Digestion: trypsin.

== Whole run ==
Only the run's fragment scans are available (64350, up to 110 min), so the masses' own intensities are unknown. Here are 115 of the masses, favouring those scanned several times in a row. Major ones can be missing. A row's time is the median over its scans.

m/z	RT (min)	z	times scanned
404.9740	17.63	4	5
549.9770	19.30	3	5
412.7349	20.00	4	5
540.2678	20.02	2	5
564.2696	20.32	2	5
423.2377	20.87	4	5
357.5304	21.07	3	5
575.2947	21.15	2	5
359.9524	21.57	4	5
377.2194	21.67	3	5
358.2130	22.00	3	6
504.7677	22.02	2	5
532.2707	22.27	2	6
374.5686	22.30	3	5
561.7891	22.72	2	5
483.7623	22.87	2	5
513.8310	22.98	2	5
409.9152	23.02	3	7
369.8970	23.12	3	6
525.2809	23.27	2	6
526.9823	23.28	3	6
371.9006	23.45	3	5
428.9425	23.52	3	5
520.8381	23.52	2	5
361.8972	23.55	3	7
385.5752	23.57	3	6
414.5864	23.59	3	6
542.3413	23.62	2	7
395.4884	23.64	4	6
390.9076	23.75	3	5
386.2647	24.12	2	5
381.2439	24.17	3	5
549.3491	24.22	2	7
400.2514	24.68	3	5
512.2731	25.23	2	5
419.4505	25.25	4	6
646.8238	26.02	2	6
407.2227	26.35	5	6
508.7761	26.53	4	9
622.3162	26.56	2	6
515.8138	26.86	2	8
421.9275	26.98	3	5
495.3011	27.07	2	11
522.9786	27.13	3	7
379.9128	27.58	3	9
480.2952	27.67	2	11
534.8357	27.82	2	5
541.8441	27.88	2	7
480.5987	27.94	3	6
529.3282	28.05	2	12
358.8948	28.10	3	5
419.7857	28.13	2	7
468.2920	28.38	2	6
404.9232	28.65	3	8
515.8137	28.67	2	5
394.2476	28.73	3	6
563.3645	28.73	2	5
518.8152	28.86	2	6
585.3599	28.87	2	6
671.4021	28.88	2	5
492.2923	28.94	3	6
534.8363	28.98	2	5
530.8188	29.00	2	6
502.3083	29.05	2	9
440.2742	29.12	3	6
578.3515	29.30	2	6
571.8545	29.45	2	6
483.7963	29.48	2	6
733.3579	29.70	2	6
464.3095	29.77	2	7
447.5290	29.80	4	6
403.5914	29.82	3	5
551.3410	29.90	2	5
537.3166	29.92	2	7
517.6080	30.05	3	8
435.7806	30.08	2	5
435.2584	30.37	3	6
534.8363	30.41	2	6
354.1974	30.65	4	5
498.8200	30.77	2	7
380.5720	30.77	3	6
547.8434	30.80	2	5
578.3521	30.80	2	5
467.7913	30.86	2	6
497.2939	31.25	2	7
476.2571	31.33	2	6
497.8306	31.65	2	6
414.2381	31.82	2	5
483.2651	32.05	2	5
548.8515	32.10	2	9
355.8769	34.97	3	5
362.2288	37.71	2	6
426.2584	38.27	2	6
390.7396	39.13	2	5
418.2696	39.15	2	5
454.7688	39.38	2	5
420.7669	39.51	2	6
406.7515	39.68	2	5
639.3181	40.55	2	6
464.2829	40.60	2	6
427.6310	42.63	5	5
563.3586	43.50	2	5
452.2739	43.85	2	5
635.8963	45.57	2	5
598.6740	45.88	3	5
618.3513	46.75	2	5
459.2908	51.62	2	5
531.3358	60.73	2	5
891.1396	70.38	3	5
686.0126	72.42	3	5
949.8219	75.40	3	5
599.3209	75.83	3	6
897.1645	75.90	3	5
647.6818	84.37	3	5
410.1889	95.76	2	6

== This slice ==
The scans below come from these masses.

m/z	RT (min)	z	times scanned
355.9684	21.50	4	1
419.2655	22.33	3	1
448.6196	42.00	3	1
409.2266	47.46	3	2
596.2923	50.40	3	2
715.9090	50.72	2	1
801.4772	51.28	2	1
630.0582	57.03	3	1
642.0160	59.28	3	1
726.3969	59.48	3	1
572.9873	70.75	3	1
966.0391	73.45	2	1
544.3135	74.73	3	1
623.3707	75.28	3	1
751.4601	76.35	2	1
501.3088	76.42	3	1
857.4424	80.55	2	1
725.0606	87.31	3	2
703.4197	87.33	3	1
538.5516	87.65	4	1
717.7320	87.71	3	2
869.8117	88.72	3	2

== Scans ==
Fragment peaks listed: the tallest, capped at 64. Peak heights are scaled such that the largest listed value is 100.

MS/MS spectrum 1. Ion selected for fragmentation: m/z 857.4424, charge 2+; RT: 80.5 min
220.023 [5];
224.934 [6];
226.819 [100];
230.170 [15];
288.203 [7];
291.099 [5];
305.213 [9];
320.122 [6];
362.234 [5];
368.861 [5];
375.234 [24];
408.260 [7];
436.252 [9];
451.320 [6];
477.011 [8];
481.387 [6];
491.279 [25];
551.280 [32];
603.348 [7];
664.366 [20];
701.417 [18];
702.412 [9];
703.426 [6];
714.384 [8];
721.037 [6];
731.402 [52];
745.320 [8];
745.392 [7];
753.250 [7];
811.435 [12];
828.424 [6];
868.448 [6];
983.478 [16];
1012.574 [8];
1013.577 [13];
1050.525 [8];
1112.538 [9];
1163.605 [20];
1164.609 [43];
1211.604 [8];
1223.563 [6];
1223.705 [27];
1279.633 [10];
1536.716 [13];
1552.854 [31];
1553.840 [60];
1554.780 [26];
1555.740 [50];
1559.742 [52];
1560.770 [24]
Call: [+304.2071]-MDLFGDQVESLR - 0.99
Matched peaks: y(6) = 731.402 | b(2) = 551.280 | y(3) = 375.234 | y(10) = 1163.605 | b(3) = 664.366 | b(6) = 983.478 | b(4) = 811.435 | intact tag = 305.213 | b(1) = 436.252 | y(9) = 1050.525 | y(6)-NH3 = 714.384 | a(1) = 408.260 | y(5) = 603.348 | y(2) = 288.203 | internal-FGD = 320.122 | y(7)-H2O = 828.424 | b(5) = 868.448

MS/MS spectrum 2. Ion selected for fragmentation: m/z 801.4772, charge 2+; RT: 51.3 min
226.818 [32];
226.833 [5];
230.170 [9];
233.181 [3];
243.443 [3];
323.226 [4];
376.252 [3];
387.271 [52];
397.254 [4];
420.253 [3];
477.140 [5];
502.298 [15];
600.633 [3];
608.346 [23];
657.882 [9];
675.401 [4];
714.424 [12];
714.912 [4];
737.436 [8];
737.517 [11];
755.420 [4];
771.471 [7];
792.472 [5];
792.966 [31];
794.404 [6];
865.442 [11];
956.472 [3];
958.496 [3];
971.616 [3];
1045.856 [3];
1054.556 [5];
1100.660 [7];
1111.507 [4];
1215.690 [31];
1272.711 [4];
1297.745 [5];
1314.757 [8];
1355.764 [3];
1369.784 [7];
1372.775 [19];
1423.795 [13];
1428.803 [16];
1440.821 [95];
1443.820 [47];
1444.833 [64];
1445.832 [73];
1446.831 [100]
Call: [+304.2071]-K[+304.2071]AYEDVIR - 0.99
Matched peaks: y(3) = 387.271 | parent-NH3++ = 792.966 | b(5) = 1215.690 | b(5)++ = 608.346 | y(4) = 502.298 | b(7)++ = 714.424 | y(7) = 865.442 | b(1) = 737.517 | b(6)++ = 657.882 | b(6) = 1314.757 | b(4) = 1100.660 | y(6) = 794.404 | parent-H2O++ = 792.472 | b(3) = 971.616

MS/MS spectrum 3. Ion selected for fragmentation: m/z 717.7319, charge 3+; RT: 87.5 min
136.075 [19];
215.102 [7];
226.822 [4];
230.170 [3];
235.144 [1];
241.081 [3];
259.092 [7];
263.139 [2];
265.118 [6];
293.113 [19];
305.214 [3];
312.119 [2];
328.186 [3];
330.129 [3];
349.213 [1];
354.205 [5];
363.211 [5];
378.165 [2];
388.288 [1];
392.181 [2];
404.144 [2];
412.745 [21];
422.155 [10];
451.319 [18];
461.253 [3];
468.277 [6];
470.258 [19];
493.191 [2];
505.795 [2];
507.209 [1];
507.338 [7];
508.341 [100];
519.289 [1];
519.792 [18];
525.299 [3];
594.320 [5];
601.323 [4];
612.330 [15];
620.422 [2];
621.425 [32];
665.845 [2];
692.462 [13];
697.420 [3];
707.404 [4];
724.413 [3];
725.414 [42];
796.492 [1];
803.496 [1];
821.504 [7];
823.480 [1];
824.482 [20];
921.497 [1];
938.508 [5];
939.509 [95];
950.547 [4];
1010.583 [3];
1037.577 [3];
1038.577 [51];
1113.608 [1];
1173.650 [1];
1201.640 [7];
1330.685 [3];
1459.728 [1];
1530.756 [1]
Call: [+304.2071]-YGSLVDVYEEAIGK[+304.2071] - 0.99
Matched peaks: y(2) = 508.341 | b(6) = 939.509 | b(7) = 1038.577 | b(4) = 725.414 | y(3) = 621.425 | b(5) = 824.482 | internal-YE = 293.113 | Imm-Y = 136.075 | y(1) = 451.319 | b(3) = 612.330 | y(4) = 692.462 | internal-YEE = 422.155 | b(8) = 1201.640 | internal-VD = 215.102 | y(5) = 821.504 | internal-EE = 259.092 | b(1) = 468.277 | internal-YE-CO = 265.118 | b(3)-H2O = 594.320 | b(4)-H2O = 707.404 | y(6) = 950.547 | internal-EEA = 330.129 | internal-LVD = 328.186 | intact tag = 305.214 | internal-EE-H2O = 241.081 | a(7) = 1010.583 | b(2) = 525.299 | b(9) = 1330.685 | a(4) = 697.420 | internal-VY = 263.139 | internal-DVY = 378.165 | internal-YEEA = 493.191 | internal-VYE = 392.181 | internal-EEA-H2O = 312.119 | internal-YEE-H2O = 404.144 | internal-VY-CO = 235.144 | internal-DVYE = 507.209 | b(11) = 1530.756 | y(5)-H2O = 803.496 | a(5) = 796.492 | b(10) = 1459.728 | y(7) = 1113.608 | a(8) = 1173.650 | b(6)-H2O = 921.497

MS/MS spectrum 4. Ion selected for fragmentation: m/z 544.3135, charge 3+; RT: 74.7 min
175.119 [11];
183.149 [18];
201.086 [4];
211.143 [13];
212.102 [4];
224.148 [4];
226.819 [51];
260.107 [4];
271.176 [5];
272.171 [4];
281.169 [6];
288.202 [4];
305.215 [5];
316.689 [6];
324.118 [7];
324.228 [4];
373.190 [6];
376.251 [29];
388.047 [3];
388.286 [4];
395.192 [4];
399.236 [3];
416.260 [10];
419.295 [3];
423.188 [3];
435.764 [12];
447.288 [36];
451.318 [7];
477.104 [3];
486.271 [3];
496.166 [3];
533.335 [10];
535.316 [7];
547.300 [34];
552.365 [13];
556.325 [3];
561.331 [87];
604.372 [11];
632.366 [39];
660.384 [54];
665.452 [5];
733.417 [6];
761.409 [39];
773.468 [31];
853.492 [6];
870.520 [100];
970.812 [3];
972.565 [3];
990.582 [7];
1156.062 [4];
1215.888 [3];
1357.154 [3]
Call: [+304.2071]-AANAEPLLMQIR - 0.99
Matched peaks: y(7) = 870.520 | b(3) = 561.331 | y(5) = 660.384 | b(5) = 761.409 | b(4) = 632.366 | b(2) = 447.288 | y(4) = 547.300 | y(6) = 773.468 | b(1) = 376.251 | internal-PL-CO = 183.149 | internal-PL = 211.143 | y(7)++ = 435.764 | y(1) = 175.119 | a(4) = 604.372 | a(3) = 533.335 | y(3) = 416.260 | y(7)-NH3 = 853.492 | a(5) = 733.417 | internal-LMQ = 373.190 | y(2)-NH3 = 271.176 | intact tag = 305.215 | internal-AE = 201.086 | internal-PLL = 324.228 | internal-MQ = 260.107 | y(2) = 288.202 | y(3)-NH3 = 399.236 | internal-LLMQ = 486.271 | a(2) = 419.295

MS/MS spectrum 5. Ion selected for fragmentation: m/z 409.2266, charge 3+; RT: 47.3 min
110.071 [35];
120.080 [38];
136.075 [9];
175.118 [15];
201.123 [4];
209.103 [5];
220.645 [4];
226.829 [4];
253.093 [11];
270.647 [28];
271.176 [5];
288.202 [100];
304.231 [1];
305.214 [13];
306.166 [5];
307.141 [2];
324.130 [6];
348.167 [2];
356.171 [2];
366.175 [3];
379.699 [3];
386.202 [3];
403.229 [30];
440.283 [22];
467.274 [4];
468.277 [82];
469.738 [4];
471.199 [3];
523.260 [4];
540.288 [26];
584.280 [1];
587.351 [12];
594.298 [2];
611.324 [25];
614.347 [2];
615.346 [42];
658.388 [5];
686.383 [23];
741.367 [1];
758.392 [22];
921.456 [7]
Call: [+304.2071]-YFAHDIR - 0.99
Matched peaks: y(2) = 288.202 | b(1) = 468.277 | b(2) = 615.346 | Imm-F = 120.080 | Imm-H = 110.071 | y(3) = 403.229 | y(4)++ = 270.647 | y(4) = 540.288 | y(5) = 611.324 | b(3) = 686.383 | a(1) = 440.283 | y(6) = 758.392 | y(1) = 175.118 | intact tag = 305.214 | a(2) = 587.351 | internal-HD = 253.093 | Imm-Y = 136.075 | internal-AHD = 324.130 | y(5)++ = 306.166 | a(3) = 658.388 | y(2)-NH3 = 271.176 | internal-AH = 209.103 | b(5)++ = 469.738 | y(4)-NH3 = 523.260 | y(3)-NH3 = 386.202 | y(6)++ = 379.699 | internal-FAHD = 471.199 | internal-HDI = 366.175 | y(5)-NH3 = 594.298 | internal-FAH = 356.171 | y(6)-NH3 = 741.367

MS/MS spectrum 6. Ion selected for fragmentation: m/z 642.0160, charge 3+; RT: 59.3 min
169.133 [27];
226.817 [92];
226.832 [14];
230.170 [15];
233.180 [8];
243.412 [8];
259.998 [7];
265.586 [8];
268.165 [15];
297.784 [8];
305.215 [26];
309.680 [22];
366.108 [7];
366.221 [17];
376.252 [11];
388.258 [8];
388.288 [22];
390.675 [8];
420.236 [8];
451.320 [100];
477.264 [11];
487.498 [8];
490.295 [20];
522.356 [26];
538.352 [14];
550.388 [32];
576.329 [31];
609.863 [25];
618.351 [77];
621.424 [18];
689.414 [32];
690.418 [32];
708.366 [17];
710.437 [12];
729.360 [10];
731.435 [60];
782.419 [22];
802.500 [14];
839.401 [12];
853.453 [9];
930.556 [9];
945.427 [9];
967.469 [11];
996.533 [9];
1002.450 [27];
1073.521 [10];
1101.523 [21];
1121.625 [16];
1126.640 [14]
Call: [+304.2071]-YTC[+57.0215]TDGVLSTAK[+304.2071] - 0.99
Matched peaks: y(1) = 451.320 | b(6) = 1002.450 | y(2) = 522.356 | intact tag = 305.215 | b(7) = 1101.523 | y(4) = 710.437 | b(3) = 729.360 | a(7) = 1073.521 | b(5) = 945.427
Probable second peptide in the scan: [+304.2071]-GDVIIGANQQAVK[+304.2071] (3+), giving b(2) = 477.264 | y(2) = 550.388 | b(3) = 576.329 | y(3) = 621.424 | b(4) = 689.414 | b(5) = 802.500 | b(7) = 930.556

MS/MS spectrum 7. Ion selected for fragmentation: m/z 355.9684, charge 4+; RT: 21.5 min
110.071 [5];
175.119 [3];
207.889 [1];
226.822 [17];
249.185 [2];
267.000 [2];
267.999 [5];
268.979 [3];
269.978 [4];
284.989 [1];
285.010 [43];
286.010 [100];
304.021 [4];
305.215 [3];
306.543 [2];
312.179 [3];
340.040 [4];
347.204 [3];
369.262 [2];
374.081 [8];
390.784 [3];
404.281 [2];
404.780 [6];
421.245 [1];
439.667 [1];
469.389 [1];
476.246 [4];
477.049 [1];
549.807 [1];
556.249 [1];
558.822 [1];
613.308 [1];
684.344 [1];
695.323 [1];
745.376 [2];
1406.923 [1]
Call: [+304.2071]-K[+304.2071]AHEATR - 0.90
Matched peaks: b(2)++ = 404.780 | Imm-H = 110.071 | y(4) = 476.246 | y(1) = 175.119 | y(3) = 347.204 | intact tag = 305.215 | b(1)++ = 369.262 | y(6) = 684.344 | y(5) = 613.308

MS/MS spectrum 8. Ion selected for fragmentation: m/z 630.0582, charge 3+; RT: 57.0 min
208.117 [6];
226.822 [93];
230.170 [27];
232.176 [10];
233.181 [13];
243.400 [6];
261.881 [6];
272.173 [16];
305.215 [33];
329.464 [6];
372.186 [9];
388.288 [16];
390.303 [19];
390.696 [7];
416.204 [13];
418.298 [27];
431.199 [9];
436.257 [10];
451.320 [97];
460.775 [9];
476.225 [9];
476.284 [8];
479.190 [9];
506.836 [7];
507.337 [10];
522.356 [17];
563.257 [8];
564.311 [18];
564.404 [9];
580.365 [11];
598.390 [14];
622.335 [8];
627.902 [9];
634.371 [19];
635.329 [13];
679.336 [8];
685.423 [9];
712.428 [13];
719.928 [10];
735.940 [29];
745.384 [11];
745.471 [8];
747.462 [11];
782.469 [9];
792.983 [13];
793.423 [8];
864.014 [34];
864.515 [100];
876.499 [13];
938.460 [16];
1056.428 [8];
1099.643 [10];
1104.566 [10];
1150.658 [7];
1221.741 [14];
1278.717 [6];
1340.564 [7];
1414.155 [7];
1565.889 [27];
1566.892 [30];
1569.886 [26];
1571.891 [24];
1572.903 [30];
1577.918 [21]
Call: [+304.2071]-ISEIEK[+304.2071]EK[+304.2071] - 0.99
Matched peaks: y(1) = 451.320 | intact tag = 305.215 | y(7)++ = 735.940 | b(1) = 418.298 | a(1) = 390.303 | b(3) = 634.371 | b(5) = 876.499 | y(2) = 580.365 | b(4) = 747.462 | y(5)++ = 627.902 | y(3)++ = 506.836

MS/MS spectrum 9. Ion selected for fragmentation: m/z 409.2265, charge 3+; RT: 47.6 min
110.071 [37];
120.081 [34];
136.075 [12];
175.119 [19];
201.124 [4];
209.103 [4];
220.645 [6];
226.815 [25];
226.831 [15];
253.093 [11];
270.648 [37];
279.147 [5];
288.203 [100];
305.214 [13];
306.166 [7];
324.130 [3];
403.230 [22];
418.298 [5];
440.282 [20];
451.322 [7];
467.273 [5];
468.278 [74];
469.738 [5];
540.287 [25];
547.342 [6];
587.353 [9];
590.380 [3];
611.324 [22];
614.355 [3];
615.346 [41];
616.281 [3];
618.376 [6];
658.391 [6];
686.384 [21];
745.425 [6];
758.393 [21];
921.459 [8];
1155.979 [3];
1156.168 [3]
Same precursor as scan 5 and at about the same time. Shared peaks include scan 5's y(1), y(2), y(3), y(4), y(4)++, y(5), y(5)++ and y(6).
Call: [+304.2071]-YFAHDIR - 0.99
Matched peaks: y(2) = 288.203 | b(1) = 468.278 | b(2) = 615.346 | y(4)++ = 270.648 | Imm-H = 110.071 | Imm-F = 120.081 | y(4) = 540.287 | y(3) = 403.230 | y(5) = 611.324 | b(3) = 686.384 | y(6) = 758.393 | a(1) = 440.282 | y(1) = 175.119 | intact tag = 305.214 | Imm-Y = 136.075 | internal-HD = 253.093 | a(2) = 587.353 | y(5)++ = 306.166 | a(3) = 658.391 | b(5)++ = 469.738 | internal-AH = 209.103 | internal-AHD = 324.130

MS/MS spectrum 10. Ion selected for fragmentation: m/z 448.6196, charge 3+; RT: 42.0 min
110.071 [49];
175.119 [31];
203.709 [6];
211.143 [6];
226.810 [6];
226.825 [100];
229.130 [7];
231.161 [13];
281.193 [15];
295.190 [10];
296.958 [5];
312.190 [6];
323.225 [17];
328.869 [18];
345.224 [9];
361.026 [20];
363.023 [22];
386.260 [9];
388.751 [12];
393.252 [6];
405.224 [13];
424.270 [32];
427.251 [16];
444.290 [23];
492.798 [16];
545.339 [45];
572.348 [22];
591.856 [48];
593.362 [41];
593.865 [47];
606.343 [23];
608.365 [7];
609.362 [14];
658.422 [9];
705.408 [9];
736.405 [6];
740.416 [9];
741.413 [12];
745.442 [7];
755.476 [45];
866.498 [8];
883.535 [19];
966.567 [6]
Call: [+304.2071]-RQPLTVVAR - 0.99
Matched peaks: y(7) = 755.476 | y(5) = 545.339 | y(1) = 175.119 | y(4) = 444.290 | b(2)-NH3 = 572.348 | y(8) = 883.535 | b(1)++ = 231.161 | b(2)++ = 295.190 | y(3) = 345.224 | y(6) = 658.422 | y(2)-NH3 = 229.130 | internal-PLT = 312.190

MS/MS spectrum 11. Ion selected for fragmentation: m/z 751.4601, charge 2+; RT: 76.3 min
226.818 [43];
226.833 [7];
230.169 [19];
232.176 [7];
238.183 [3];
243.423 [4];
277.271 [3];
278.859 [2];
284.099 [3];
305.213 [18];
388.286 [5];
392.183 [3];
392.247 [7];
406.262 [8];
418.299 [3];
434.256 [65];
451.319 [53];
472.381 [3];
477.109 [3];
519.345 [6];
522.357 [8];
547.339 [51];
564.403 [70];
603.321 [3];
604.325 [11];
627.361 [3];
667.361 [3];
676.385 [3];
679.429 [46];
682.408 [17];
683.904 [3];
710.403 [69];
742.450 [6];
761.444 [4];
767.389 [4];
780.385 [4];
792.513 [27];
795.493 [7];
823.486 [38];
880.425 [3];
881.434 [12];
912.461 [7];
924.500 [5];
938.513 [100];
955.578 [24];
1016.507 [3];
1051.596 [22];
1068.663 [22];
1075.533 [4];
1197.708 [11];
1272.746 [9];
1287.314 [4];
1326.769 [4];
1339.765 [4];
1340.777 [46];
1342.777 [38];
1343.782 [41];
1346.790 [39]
Call: [+304.2071]-ELYIDIK[+304.2071] - 0.99
Matched peaks: b(5) = 938.513 | y(2) = 564.403 | b(3) = 710.403 | b(1) = 434.256 | y(1) = 451.319 | b(2) = 547.339 | y(3) = 679.429 | b(4) = 823.486 | y(4) = 792.513 | y(5) = 955.578 | y(6) = 1068.663 | b(6) = 1051.596 | intact tag = 305.213 | a(3) = 682.408 | a(1) = 406.262 | a(4) = 795.493 | a(2) = 519.345 | parent-H2O++ = 742.450 | internal-YID = 392.183

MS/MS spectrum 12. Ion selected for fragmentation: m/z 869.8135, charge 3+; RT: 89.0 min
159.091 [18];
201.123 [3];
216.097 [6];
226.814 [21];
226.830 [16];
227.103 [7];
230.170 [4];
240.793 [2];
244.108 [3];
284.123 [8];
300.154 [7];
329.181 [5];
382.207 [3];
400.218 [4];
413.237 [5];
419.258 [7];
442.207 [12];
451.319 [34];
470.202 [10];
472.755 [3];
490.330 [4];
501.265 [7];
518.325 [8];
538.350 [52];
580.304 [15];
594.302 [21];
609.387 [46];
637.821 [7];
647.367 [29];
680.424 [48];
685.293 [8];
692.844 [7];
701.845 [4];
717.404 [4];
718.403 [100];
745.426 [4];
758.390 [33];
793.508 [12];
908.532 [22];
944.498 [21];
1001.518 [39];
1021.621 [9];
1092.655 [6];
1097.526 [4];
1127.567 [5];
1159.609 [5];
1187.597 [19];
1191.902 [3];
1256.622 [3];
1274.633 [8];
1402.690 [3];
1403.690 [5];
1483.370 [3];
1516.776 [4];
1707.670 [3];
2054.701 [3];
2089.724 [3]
Call: [+304.2071]-NVEAPEGWSQLAIDIAASK[+304.2071] - 0.99
Matched peaks: b(4) = 718.403 | y(2) = 538.350 | y(4) = 680.424 | y(3) = 609.387 | b(7) = 1001.518 | y(1) = 451.319 | b(3) = 647.367 | y(6) = 908.532 | b(6) = 944.498 | b(8) = 1187.597 | Imm-W = 159.091 | y(5) = 793.508 | internal-PEGW = 470.202 | y(7) = 1021.621 | b(9) = 1274.633 | b(2) = 518.325 | internal-PEG = 284.123 | internal-PEGWSQ = 685.293 | b(1) = 419.258 | internal-PE = 227.103 | internal-VEA = 300.154 | internal-SQ = 216.097 | y(8) = 1092.655 | a(8) = 1159.609 | internal-SQL = 329.181 | internal-LAID = 413.237 | b(10) isotope = 1403.690 | a(2) = 490.330 | internal-SQLA = 400.218 | b(10) = 1402.690 | b(9)-H2O = 1256.622 | internal-GW = 244.108

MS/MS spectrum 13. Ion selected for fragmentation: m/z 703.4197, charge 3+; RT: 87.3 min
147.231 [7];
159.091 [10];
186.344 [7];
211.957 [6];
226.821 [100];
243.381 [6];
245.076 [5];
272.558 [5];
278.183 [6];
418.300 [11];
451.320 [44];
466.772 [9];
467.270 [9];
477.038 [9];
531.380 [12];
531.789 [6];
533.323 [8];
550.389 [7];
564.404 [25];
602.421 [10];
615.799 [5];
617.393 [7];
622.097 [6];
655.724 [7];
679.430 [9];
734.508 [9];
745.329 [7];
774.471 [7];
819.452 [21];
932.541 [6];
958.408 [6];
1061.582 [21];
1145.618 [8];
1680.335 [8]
Call: [+304.2071]-LQASDLELAEGILK[+304.2071] - 0.50 / [+304.2071]-LQASDLEIAEGILK[+304.2071] - 0.50
Matched peaks for the first candidate: y(1) = 451.320 | y(2) = 564.404 | b(5) = 819.452 | b(7) = 1061.582 | b(1) = 418.300 | y(4) = 734.508 | b(3) = 617.393 | b(6) = 932.541

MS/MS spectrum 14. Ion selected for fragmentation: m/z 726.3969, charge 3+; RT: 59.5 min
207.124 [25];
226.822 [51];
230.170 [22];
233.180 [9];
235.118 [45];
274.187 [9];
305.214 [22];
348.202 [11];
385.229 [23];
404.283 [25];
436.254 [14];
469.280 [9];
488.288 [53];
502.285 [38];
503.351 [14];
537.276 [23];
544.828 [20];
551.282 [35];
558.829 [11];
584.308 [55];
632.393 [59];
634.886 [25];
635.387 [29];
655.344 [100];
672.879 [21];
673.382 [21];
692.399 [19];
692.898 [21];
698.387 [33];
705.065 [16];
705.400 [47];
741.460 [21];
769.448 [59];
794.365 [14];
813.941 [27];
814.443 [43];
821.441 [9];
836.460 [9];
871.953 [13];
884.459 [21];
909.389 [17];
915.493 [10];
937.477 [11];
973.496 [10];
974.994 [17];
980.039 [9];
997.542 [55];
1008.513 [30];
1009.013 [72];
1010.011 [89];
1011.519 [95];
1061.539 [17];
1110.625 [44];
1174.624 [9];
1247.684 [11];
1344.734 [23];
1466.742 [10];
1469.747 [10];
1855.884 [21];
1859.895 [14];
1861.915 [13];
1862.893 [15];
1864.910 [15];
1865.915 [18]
Call: [+304.2071]-VVEHPHILDIAQQAM[+15.9949]R - 0.90
Matched peaks: b(3) = 632.393 | b(4) = 769.448 | y(9)-CH4SO = 997.542 | y(10)-CH4SO = 1110.625 | b(6)++ = 502.285 | b(1) = 404.283 | b(4)++ = 385.229 | y(12)-CH4SO = 1344.734 | intact tag = 305.214 | b(9)++ isotope = 673.382 | b(9)++ = 672.879 | y(8)-CH4SO = 884.459 | a(4) = 741.460 | y(9) = 1061.539 | parent-CH4SO+++ = 705.065 | b(2) = 503.351 | y(11)-CH4SO = 1247.684 | b(7)++ = 558.829 | y(10) = 1174.624
Probable second peptide in the scan: [+304.2071]-MDGADDK[+304.2071]TVVGASFR (3+), giving y(5) = 537.276 | b(2) = 551.282 | b(5) = 794.365 | y(8) = 836.460 | b(6) = 909.389

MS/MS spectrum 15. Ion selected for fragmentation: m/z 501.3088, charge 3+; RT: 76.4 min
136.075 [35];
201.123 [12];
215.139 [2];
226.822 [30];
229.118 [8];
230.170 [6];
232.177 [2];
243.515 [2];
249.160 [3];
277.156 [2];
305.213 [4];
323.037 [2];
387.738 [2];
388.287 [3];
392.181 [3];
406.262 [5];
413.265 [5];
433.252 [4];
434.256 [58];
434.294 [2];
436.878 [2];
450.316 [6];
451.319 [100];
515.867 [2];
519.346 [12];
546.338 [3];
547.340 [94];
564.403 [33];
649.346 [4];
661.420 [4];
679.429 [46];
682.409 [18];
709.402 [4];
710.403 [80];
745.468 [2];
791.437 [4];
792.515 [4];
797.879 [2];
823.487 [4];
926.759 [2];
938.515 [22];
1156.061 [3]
Same neutral mass as scan 11, in a different charge state and at about the same time. Shared peaks include scan 11's b(2), b(3), b(4), b(5), y(1), y(2), y(3) and y(4).
Call: [+304.2071]-ELYIDIK[+304.2071] - 0.99
Matched peaks: y(1) = 451.319 | b(2) = 547.340 | b(3) = 710.403 | b(1) = 434.256 | y(3) = 679.429 | Imm-Y = 136.075 | y(2) = 564.403 | b(5) = 938.515 | a(3) = 682.409 | internal-ID-CO = 201.123 | a(2) = 519.346 | internal-ID = 229.118 | a(1) = 406.262 | y(3)-H2O = 661.420 | b(4) = 823.487 | y(4) = 792.515 | intact tag = 305.213 | internal-LY-CO = 249.160 | internal-YID = 392.181 | y(1)-NH3 = 434.294 | internal-LY = 277.156

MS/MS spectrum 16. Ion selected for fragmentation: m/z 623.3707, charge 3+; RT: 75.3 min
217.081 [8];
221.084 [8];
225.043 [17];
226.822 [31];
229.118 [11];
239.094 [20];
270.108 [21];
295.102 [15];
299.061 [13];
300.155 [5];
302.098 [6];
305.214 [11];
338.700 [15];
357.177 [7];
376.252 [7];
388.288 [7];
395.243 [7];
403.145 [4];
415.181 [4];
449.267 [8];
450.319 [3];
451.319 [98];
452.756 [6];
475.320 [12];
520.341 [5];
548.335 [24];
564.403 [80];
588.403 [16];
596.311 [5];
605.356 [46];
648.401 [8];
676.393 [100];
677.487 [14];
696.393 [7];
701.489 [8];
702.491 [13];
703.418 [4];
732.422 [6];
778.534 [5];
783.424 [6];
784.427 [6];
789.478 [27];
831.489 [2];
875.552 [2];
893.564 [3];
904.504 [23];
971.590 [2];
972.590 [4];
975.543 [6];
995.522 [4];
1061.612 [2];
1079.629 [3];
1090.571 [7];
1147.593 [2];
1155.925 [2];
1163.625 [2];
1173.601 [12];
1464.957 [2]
Call: [+304.2071]-SGVGAIDADTLLK[+304.2071] - 0.99
Matched peaks: b(5) = 676.393 | y(1) = 451.319 | y(2) = 564.403 | b(4) = 605.356 | b(6) = 789.478 | b(3) = 548.335 | b(7) = 904.504 | y(3) = 677.487 | b(10)-H2O = 1173.601 | internal-ID = 229.118 | intact tag = 305.214 | b(2) = 449.267 | a(5) = 648.401 | internal-DT = 217.081 | b(9) = 1090.571 | internal-GAID = 357.177 | b(8) = 975.543 | internal-DAD = 302.098 | internal-AID = 300.155 | y(4) = 778.534 | a(3) = 520.341 | internal-IDAD = 415.181 | internal-DADT = 403.145 | y(5) = 893.564 | y(7) = 1079.629 | y(7)-H2O = 1061.612 | y(5)-H2O = 875.552

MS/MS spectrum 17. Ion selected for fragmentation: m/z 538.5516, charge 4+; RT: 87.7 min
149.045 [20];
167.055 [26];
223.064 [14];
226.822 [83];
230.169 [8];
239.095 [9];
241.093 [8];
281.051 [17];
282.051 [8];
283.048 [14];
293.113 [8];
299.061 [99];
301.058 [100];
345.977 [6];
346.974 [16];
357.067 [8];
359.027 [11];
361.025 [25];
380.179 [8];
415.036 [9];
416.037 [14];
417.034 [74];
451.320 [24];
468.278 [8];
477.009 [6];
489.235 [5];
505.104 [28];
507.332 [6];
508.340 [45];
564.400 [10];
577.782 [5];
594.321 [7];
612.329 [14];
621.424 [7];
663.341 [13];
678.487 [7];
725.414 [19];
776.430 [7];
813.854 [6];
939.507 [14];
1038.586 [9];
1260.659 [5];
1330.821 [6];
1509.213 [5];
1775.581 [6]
The same neutral mass as scan 3, in a different charge state and at about the same time. Recurring here: scan 3's b(1), b(3), b(4), b(6), b(7), y(1), y(2) and y(3).
Call: [+304.2071]-YGSLVDVYEEAIGK[+304.2071] - 0.99
Matched peaks: y(2) = 508.340 | y(1) = 451.320 | b(4) = 725.414 | b(3) = 612.329 | b(6) = 939.507 | b(7) = 1038.586 | b(1) = 468.278 | b(3)-H2O = 594.321 | y(3) = 621.424

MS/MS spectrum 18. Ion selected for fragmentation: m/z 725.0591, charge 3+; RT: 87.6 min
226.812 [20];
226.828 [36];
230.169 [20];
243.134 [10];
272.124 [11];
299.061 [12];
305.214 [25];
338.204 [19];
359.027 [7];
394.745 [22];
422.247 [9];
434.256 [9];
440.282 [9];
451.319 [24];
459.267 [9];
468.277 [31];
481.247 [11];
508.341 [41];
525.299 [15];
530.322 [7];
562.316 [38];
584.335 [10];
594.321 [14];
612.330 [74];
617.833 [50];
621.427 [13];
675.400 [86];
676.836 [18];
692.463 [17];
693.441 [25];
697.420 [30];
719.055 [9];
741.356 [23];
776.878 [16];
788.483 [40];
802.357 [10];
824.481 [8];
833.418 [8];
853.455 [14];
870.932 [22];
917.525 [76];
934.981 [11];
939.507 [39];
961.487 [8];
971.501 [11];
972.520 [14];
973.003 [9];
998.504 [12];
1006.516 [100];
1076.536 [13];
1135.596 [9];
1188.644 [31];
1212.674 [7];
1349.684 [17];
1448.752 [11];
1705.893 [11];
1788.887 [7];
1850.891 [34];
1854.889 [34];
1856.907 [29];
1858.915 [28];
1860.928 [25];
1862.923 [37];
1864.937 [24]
Relative to scan 17, this peptide measures about 21.98 Da heavier. Shared peaks include that scan's b(1), b(3), b(6), y(1), y(2) and y(3).
Call: [+304.2071]-YGSLVDVYEEAIGK[+304.2071] + a sodium ion in place of a proton (+21.982 Da) (site open) - 0.90
Matched peaks: b(3) = 612.330 | y(8)++ = 617.833 | y(2) = 508.341 | b(6) = 939.507 | b(1) = 468.277 | intact tag = 305.214 | y(1) = 451.319 | y(4) = 692.463 | y(9) = 1349.684 | b(2) = 525.299 | y(6) = 972.520 | y(13)++ = 853.455 | b(3)-H2O = 594.321 | y(3) = 621.427 | y(13) = 1705.893 | y(10) = 1448.752 | a(3) = 584.335 | a(1) = 440.282 | parent-H2O+++ = 719.055 | y(7) = 1135.596 | b(5) = 824.481

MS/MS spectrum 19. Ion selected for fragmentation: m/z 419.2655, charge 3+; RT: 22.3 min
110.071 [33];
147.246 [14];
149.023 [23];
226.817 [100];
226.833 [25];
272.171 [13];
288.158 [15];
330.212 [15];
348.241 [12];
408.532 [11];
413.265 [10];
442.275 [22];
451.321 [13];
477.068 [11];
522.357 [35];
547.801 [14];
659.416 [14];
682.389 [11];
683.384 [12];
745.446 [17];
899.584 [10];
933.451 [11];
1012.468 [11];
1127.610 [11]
Call: unknown

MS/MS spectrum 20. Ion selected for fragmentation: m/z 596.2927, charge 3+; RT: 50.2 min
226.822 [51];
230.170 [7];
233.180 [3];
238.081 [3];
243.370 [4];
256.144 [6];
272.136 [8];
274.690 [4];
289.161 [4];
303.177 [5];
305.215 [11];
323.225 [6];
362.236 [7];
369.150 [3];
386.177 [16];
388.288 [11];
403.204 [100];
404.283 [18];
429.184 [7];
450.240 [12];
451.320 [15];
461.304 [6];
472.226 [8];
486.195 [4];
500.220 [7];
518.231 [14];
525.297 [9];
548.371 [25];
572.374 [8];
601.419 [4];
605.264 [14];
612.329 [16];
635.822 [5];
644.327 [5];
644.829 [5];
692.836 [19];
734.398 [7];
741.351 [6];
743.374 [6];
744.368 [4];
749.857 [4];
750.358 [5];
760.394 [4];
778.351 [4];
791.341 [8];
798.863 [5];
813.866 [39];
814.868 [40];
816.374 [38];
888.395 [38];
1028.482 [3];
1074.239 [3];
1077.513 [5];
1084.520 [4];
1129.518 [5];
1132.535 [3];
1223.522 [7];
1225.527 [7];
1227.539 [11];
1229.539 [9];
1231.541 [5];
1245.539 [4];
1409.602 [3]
Call: [+304.2071]-GYSMRPWSN[+0.9840]NNR - 0.99
Matched peaks: y(3) = 403.204 | y(7) = 888.395 | b(9)++ = 692.836 | y(3)-NH3 = 386.177 | b(3) = 612.329 | y(4) = 518.231 | y(5) = 605.264 | b(5)++ = 450.240 | intact tag = 305.215 | b(2) = 525.297 | y(6) = 791.341 | y(2)-NH3 = 272.136 | y(4)-H2O = 500.220 | b(1) = 362.236 | b(4) = 743.374 | b(10)++ isotope = 750.358 | y(10)-NH3 = 1245.539 | internal-PWSN[+0.9840] = 486.195 | b(10)++ = 749.857 | y(2) = 289.161

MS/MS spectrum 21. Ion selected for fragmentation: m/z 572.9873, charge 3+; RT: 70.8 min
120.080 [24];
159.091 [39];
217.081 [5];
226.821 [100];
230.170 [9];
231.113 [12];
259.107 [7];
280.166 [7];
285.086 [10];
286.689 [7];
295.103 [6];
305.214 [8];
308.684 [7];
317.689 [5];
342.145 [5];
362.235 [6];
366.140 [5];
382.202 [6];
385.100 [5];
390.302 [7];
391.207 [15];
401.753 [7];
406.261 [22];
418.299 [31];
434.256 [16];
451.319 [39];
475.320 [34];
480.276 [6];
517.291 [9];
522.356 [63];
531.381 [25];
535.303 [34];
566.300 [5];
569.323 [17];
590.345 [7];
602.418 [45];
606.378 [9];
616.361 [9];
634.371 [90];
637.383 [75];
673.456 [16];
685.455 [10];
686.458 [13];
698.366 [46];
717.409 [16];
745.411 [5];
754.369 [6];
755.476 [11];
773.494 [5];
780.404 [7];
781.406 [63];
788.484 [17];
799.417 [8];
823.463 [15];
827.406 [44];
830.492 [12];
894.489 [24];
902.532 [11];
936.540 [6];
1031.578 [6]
Call: [+304.2071]-ETVM[+15.9949]LWDAK[+304.2071] - 0.99
Matched peaks: b(3) = 634.371 | y(3) = 637.383 | b(4) = 781.406 | y(2) = 522.356 | y(1) = 451.319 | Imm-W = 159.091 | b(2) = 535.303 | b(5) = 894.489 | a(1) = 406.261 | b(4)-CH4SO = 717.409 | b(1) = 434.256 | y(4) = 823.463 | b(5)-CH4SO = 830.492 | a(3) = 606.378 | b(3)-H2O = 616.361 | b(2)-H2O = 517.291 | intact tag = 305.214 | y(5) = 936.540

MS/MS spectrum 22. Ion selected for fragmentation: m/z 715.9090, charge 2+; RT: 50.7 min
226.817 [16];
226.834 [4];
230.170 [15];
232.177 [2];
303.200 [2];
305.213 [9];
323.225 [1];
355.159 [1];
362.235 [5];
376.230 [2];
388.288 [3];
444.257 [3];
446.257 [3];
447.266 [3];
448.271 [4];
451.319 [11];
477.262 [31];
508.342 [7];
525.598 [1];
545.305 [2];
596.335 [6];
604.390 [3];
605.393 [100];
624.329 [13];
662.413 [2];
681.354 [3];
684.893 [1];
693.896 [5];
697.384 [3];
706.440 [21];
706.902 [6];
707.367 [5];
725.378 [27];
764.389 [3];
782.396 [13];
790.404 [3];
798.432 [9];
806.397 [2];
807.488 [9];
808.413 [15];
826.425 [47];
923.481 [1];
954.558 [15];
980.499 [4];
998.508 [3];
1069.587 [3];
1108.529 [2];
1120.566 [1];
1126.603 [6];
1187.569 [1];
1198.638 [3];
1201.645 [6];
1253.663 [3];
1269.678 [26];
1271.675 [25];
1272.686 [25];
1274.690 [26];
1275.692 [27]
Call: [+304.2071]-GDFTTPGK[+304.2071] - 0.99
Matched peaks: y(3) = 605.393 | b(5) = 826.425 | b(2) = 477.262 | b(4) = 725.378 | y(4) = 706.440 | b(5)-H2O = 808.413 | y(6) = 954.558 | b(3) = 624.329 | y(1) = 451.319 | a(5) = 798.432 | intact tag = 305.213 | y(5) = 807.488 | y(2) = 508.342 | a(3) = 596.335 | parent-H2O++ = 706.902 | b(1) = 362.235 | b(4)-H2O = 707.367 | b(7) = 980.499 | a(4) = 697.384 | y(7) = 1069.587 | b(6) = 923.481

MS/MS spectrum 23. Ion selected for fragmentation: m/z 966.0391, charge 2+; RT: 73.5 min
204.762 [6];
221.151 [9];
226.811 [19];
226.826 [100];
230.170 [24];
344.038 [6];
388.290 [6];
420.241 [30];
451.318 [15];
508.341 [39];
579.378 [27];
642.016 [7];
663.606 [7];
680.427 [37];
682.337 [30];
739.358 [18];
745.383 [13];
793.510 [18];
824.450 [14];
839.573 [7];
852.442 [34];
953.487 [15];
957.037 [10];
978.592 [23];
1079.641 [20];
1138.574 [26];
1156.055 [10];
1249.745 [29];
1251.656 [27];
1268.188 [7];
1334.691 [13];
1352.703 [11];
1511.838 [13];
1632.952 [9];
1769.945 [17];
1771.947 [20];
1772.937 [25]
Call: [+304.2071]-DFDGLTGQLTAGK[+304.2071] - 0.99
Matched peaks: y(2) = 508.341 | y(4) = 680.427 | b(5) = 852.442 | b(1) = 420.241 | b(3) = 682.337 | y(10) = 1249.745 | b(9) = 1251.656 | y(3) = 579.378 | b(8) = 1138.574 | y(7) = 978.592 | y(8) = 1079.641 | y(5) = 793.510 | b(4) = 739.358 | y(1) = 451.318 | b(6) = 953.487 | a(5) = 824.450 | y(12) = 1511.838 | b(10)-H2O = 1334.691 | b(10) = 1352.703 | parent-H2O++ = 957.037

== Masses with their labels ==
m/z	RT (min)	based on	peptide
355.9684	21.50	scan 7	[+304.2071]-K[+304.2071]AHEATR
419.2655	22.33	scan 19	no label
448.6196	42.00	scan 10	[+304.2071]-RQPLTVVAR
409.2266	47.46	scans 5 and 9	[+304.2071]-YFAHDIR
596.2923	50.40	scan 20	[+304.2071]-GYSMRPWSN[+0.9840]NNR
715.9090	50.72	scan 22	[+304.2071]-GDFTTPGK[+304.2071]
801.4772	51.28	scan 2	[+304.2071]-K[+304.2071]AYEDVIR
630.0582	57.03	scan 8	[+304.2071]-ISEIEK[+304.2071]EK[+304.2071]
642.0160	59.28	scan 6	[+304.2071]-YTC[+57.0215]TDGVLSTAK[+304.2071]
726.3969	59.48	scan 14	[+304.2071]-VVEHPHILDIAQQAM[+15.9949]R
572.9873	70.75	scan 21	[+304.2071]-ETVM[+15.9949]LWDAK[+304.2071]
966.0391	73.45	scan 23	[+304.2071]-DFDGLTGQLTAGK[+304.2071]
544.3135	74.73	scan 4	[+304.2071]-AANAEPLLMQIR
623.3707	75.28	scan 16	[+304.2071]-SGVGAIDADTLLK[+304.2071]
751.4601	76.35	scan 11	[+304.2071]-ELYIDIK[+304.2071]
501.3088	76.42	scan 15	[+304.2071]-ELYIDIK[+304.2071]
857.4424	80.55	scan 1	[+304.2071]-MDLFGDQVESLR
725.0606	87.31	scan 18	[+304.2071]-YGSLVDVYEEAIGK[+304.2071] plus a sodium ion in place of a proton (+21.982 Da), site not determined
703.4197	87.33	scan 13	[+304.2071]-LQASDLELAEGILK[+304.2071] (I or L uncertain)
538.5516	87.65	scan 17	[+304.2071]-YGSLVDVYEEAIGK[+304.2071]
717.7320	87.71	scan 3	[+304.2071]-YGSLVDVYEEAIGK[+304.2071]
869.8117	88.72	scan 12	[+304.2071]-NVEAPEGWSQLAIDIAASK[+304.2071]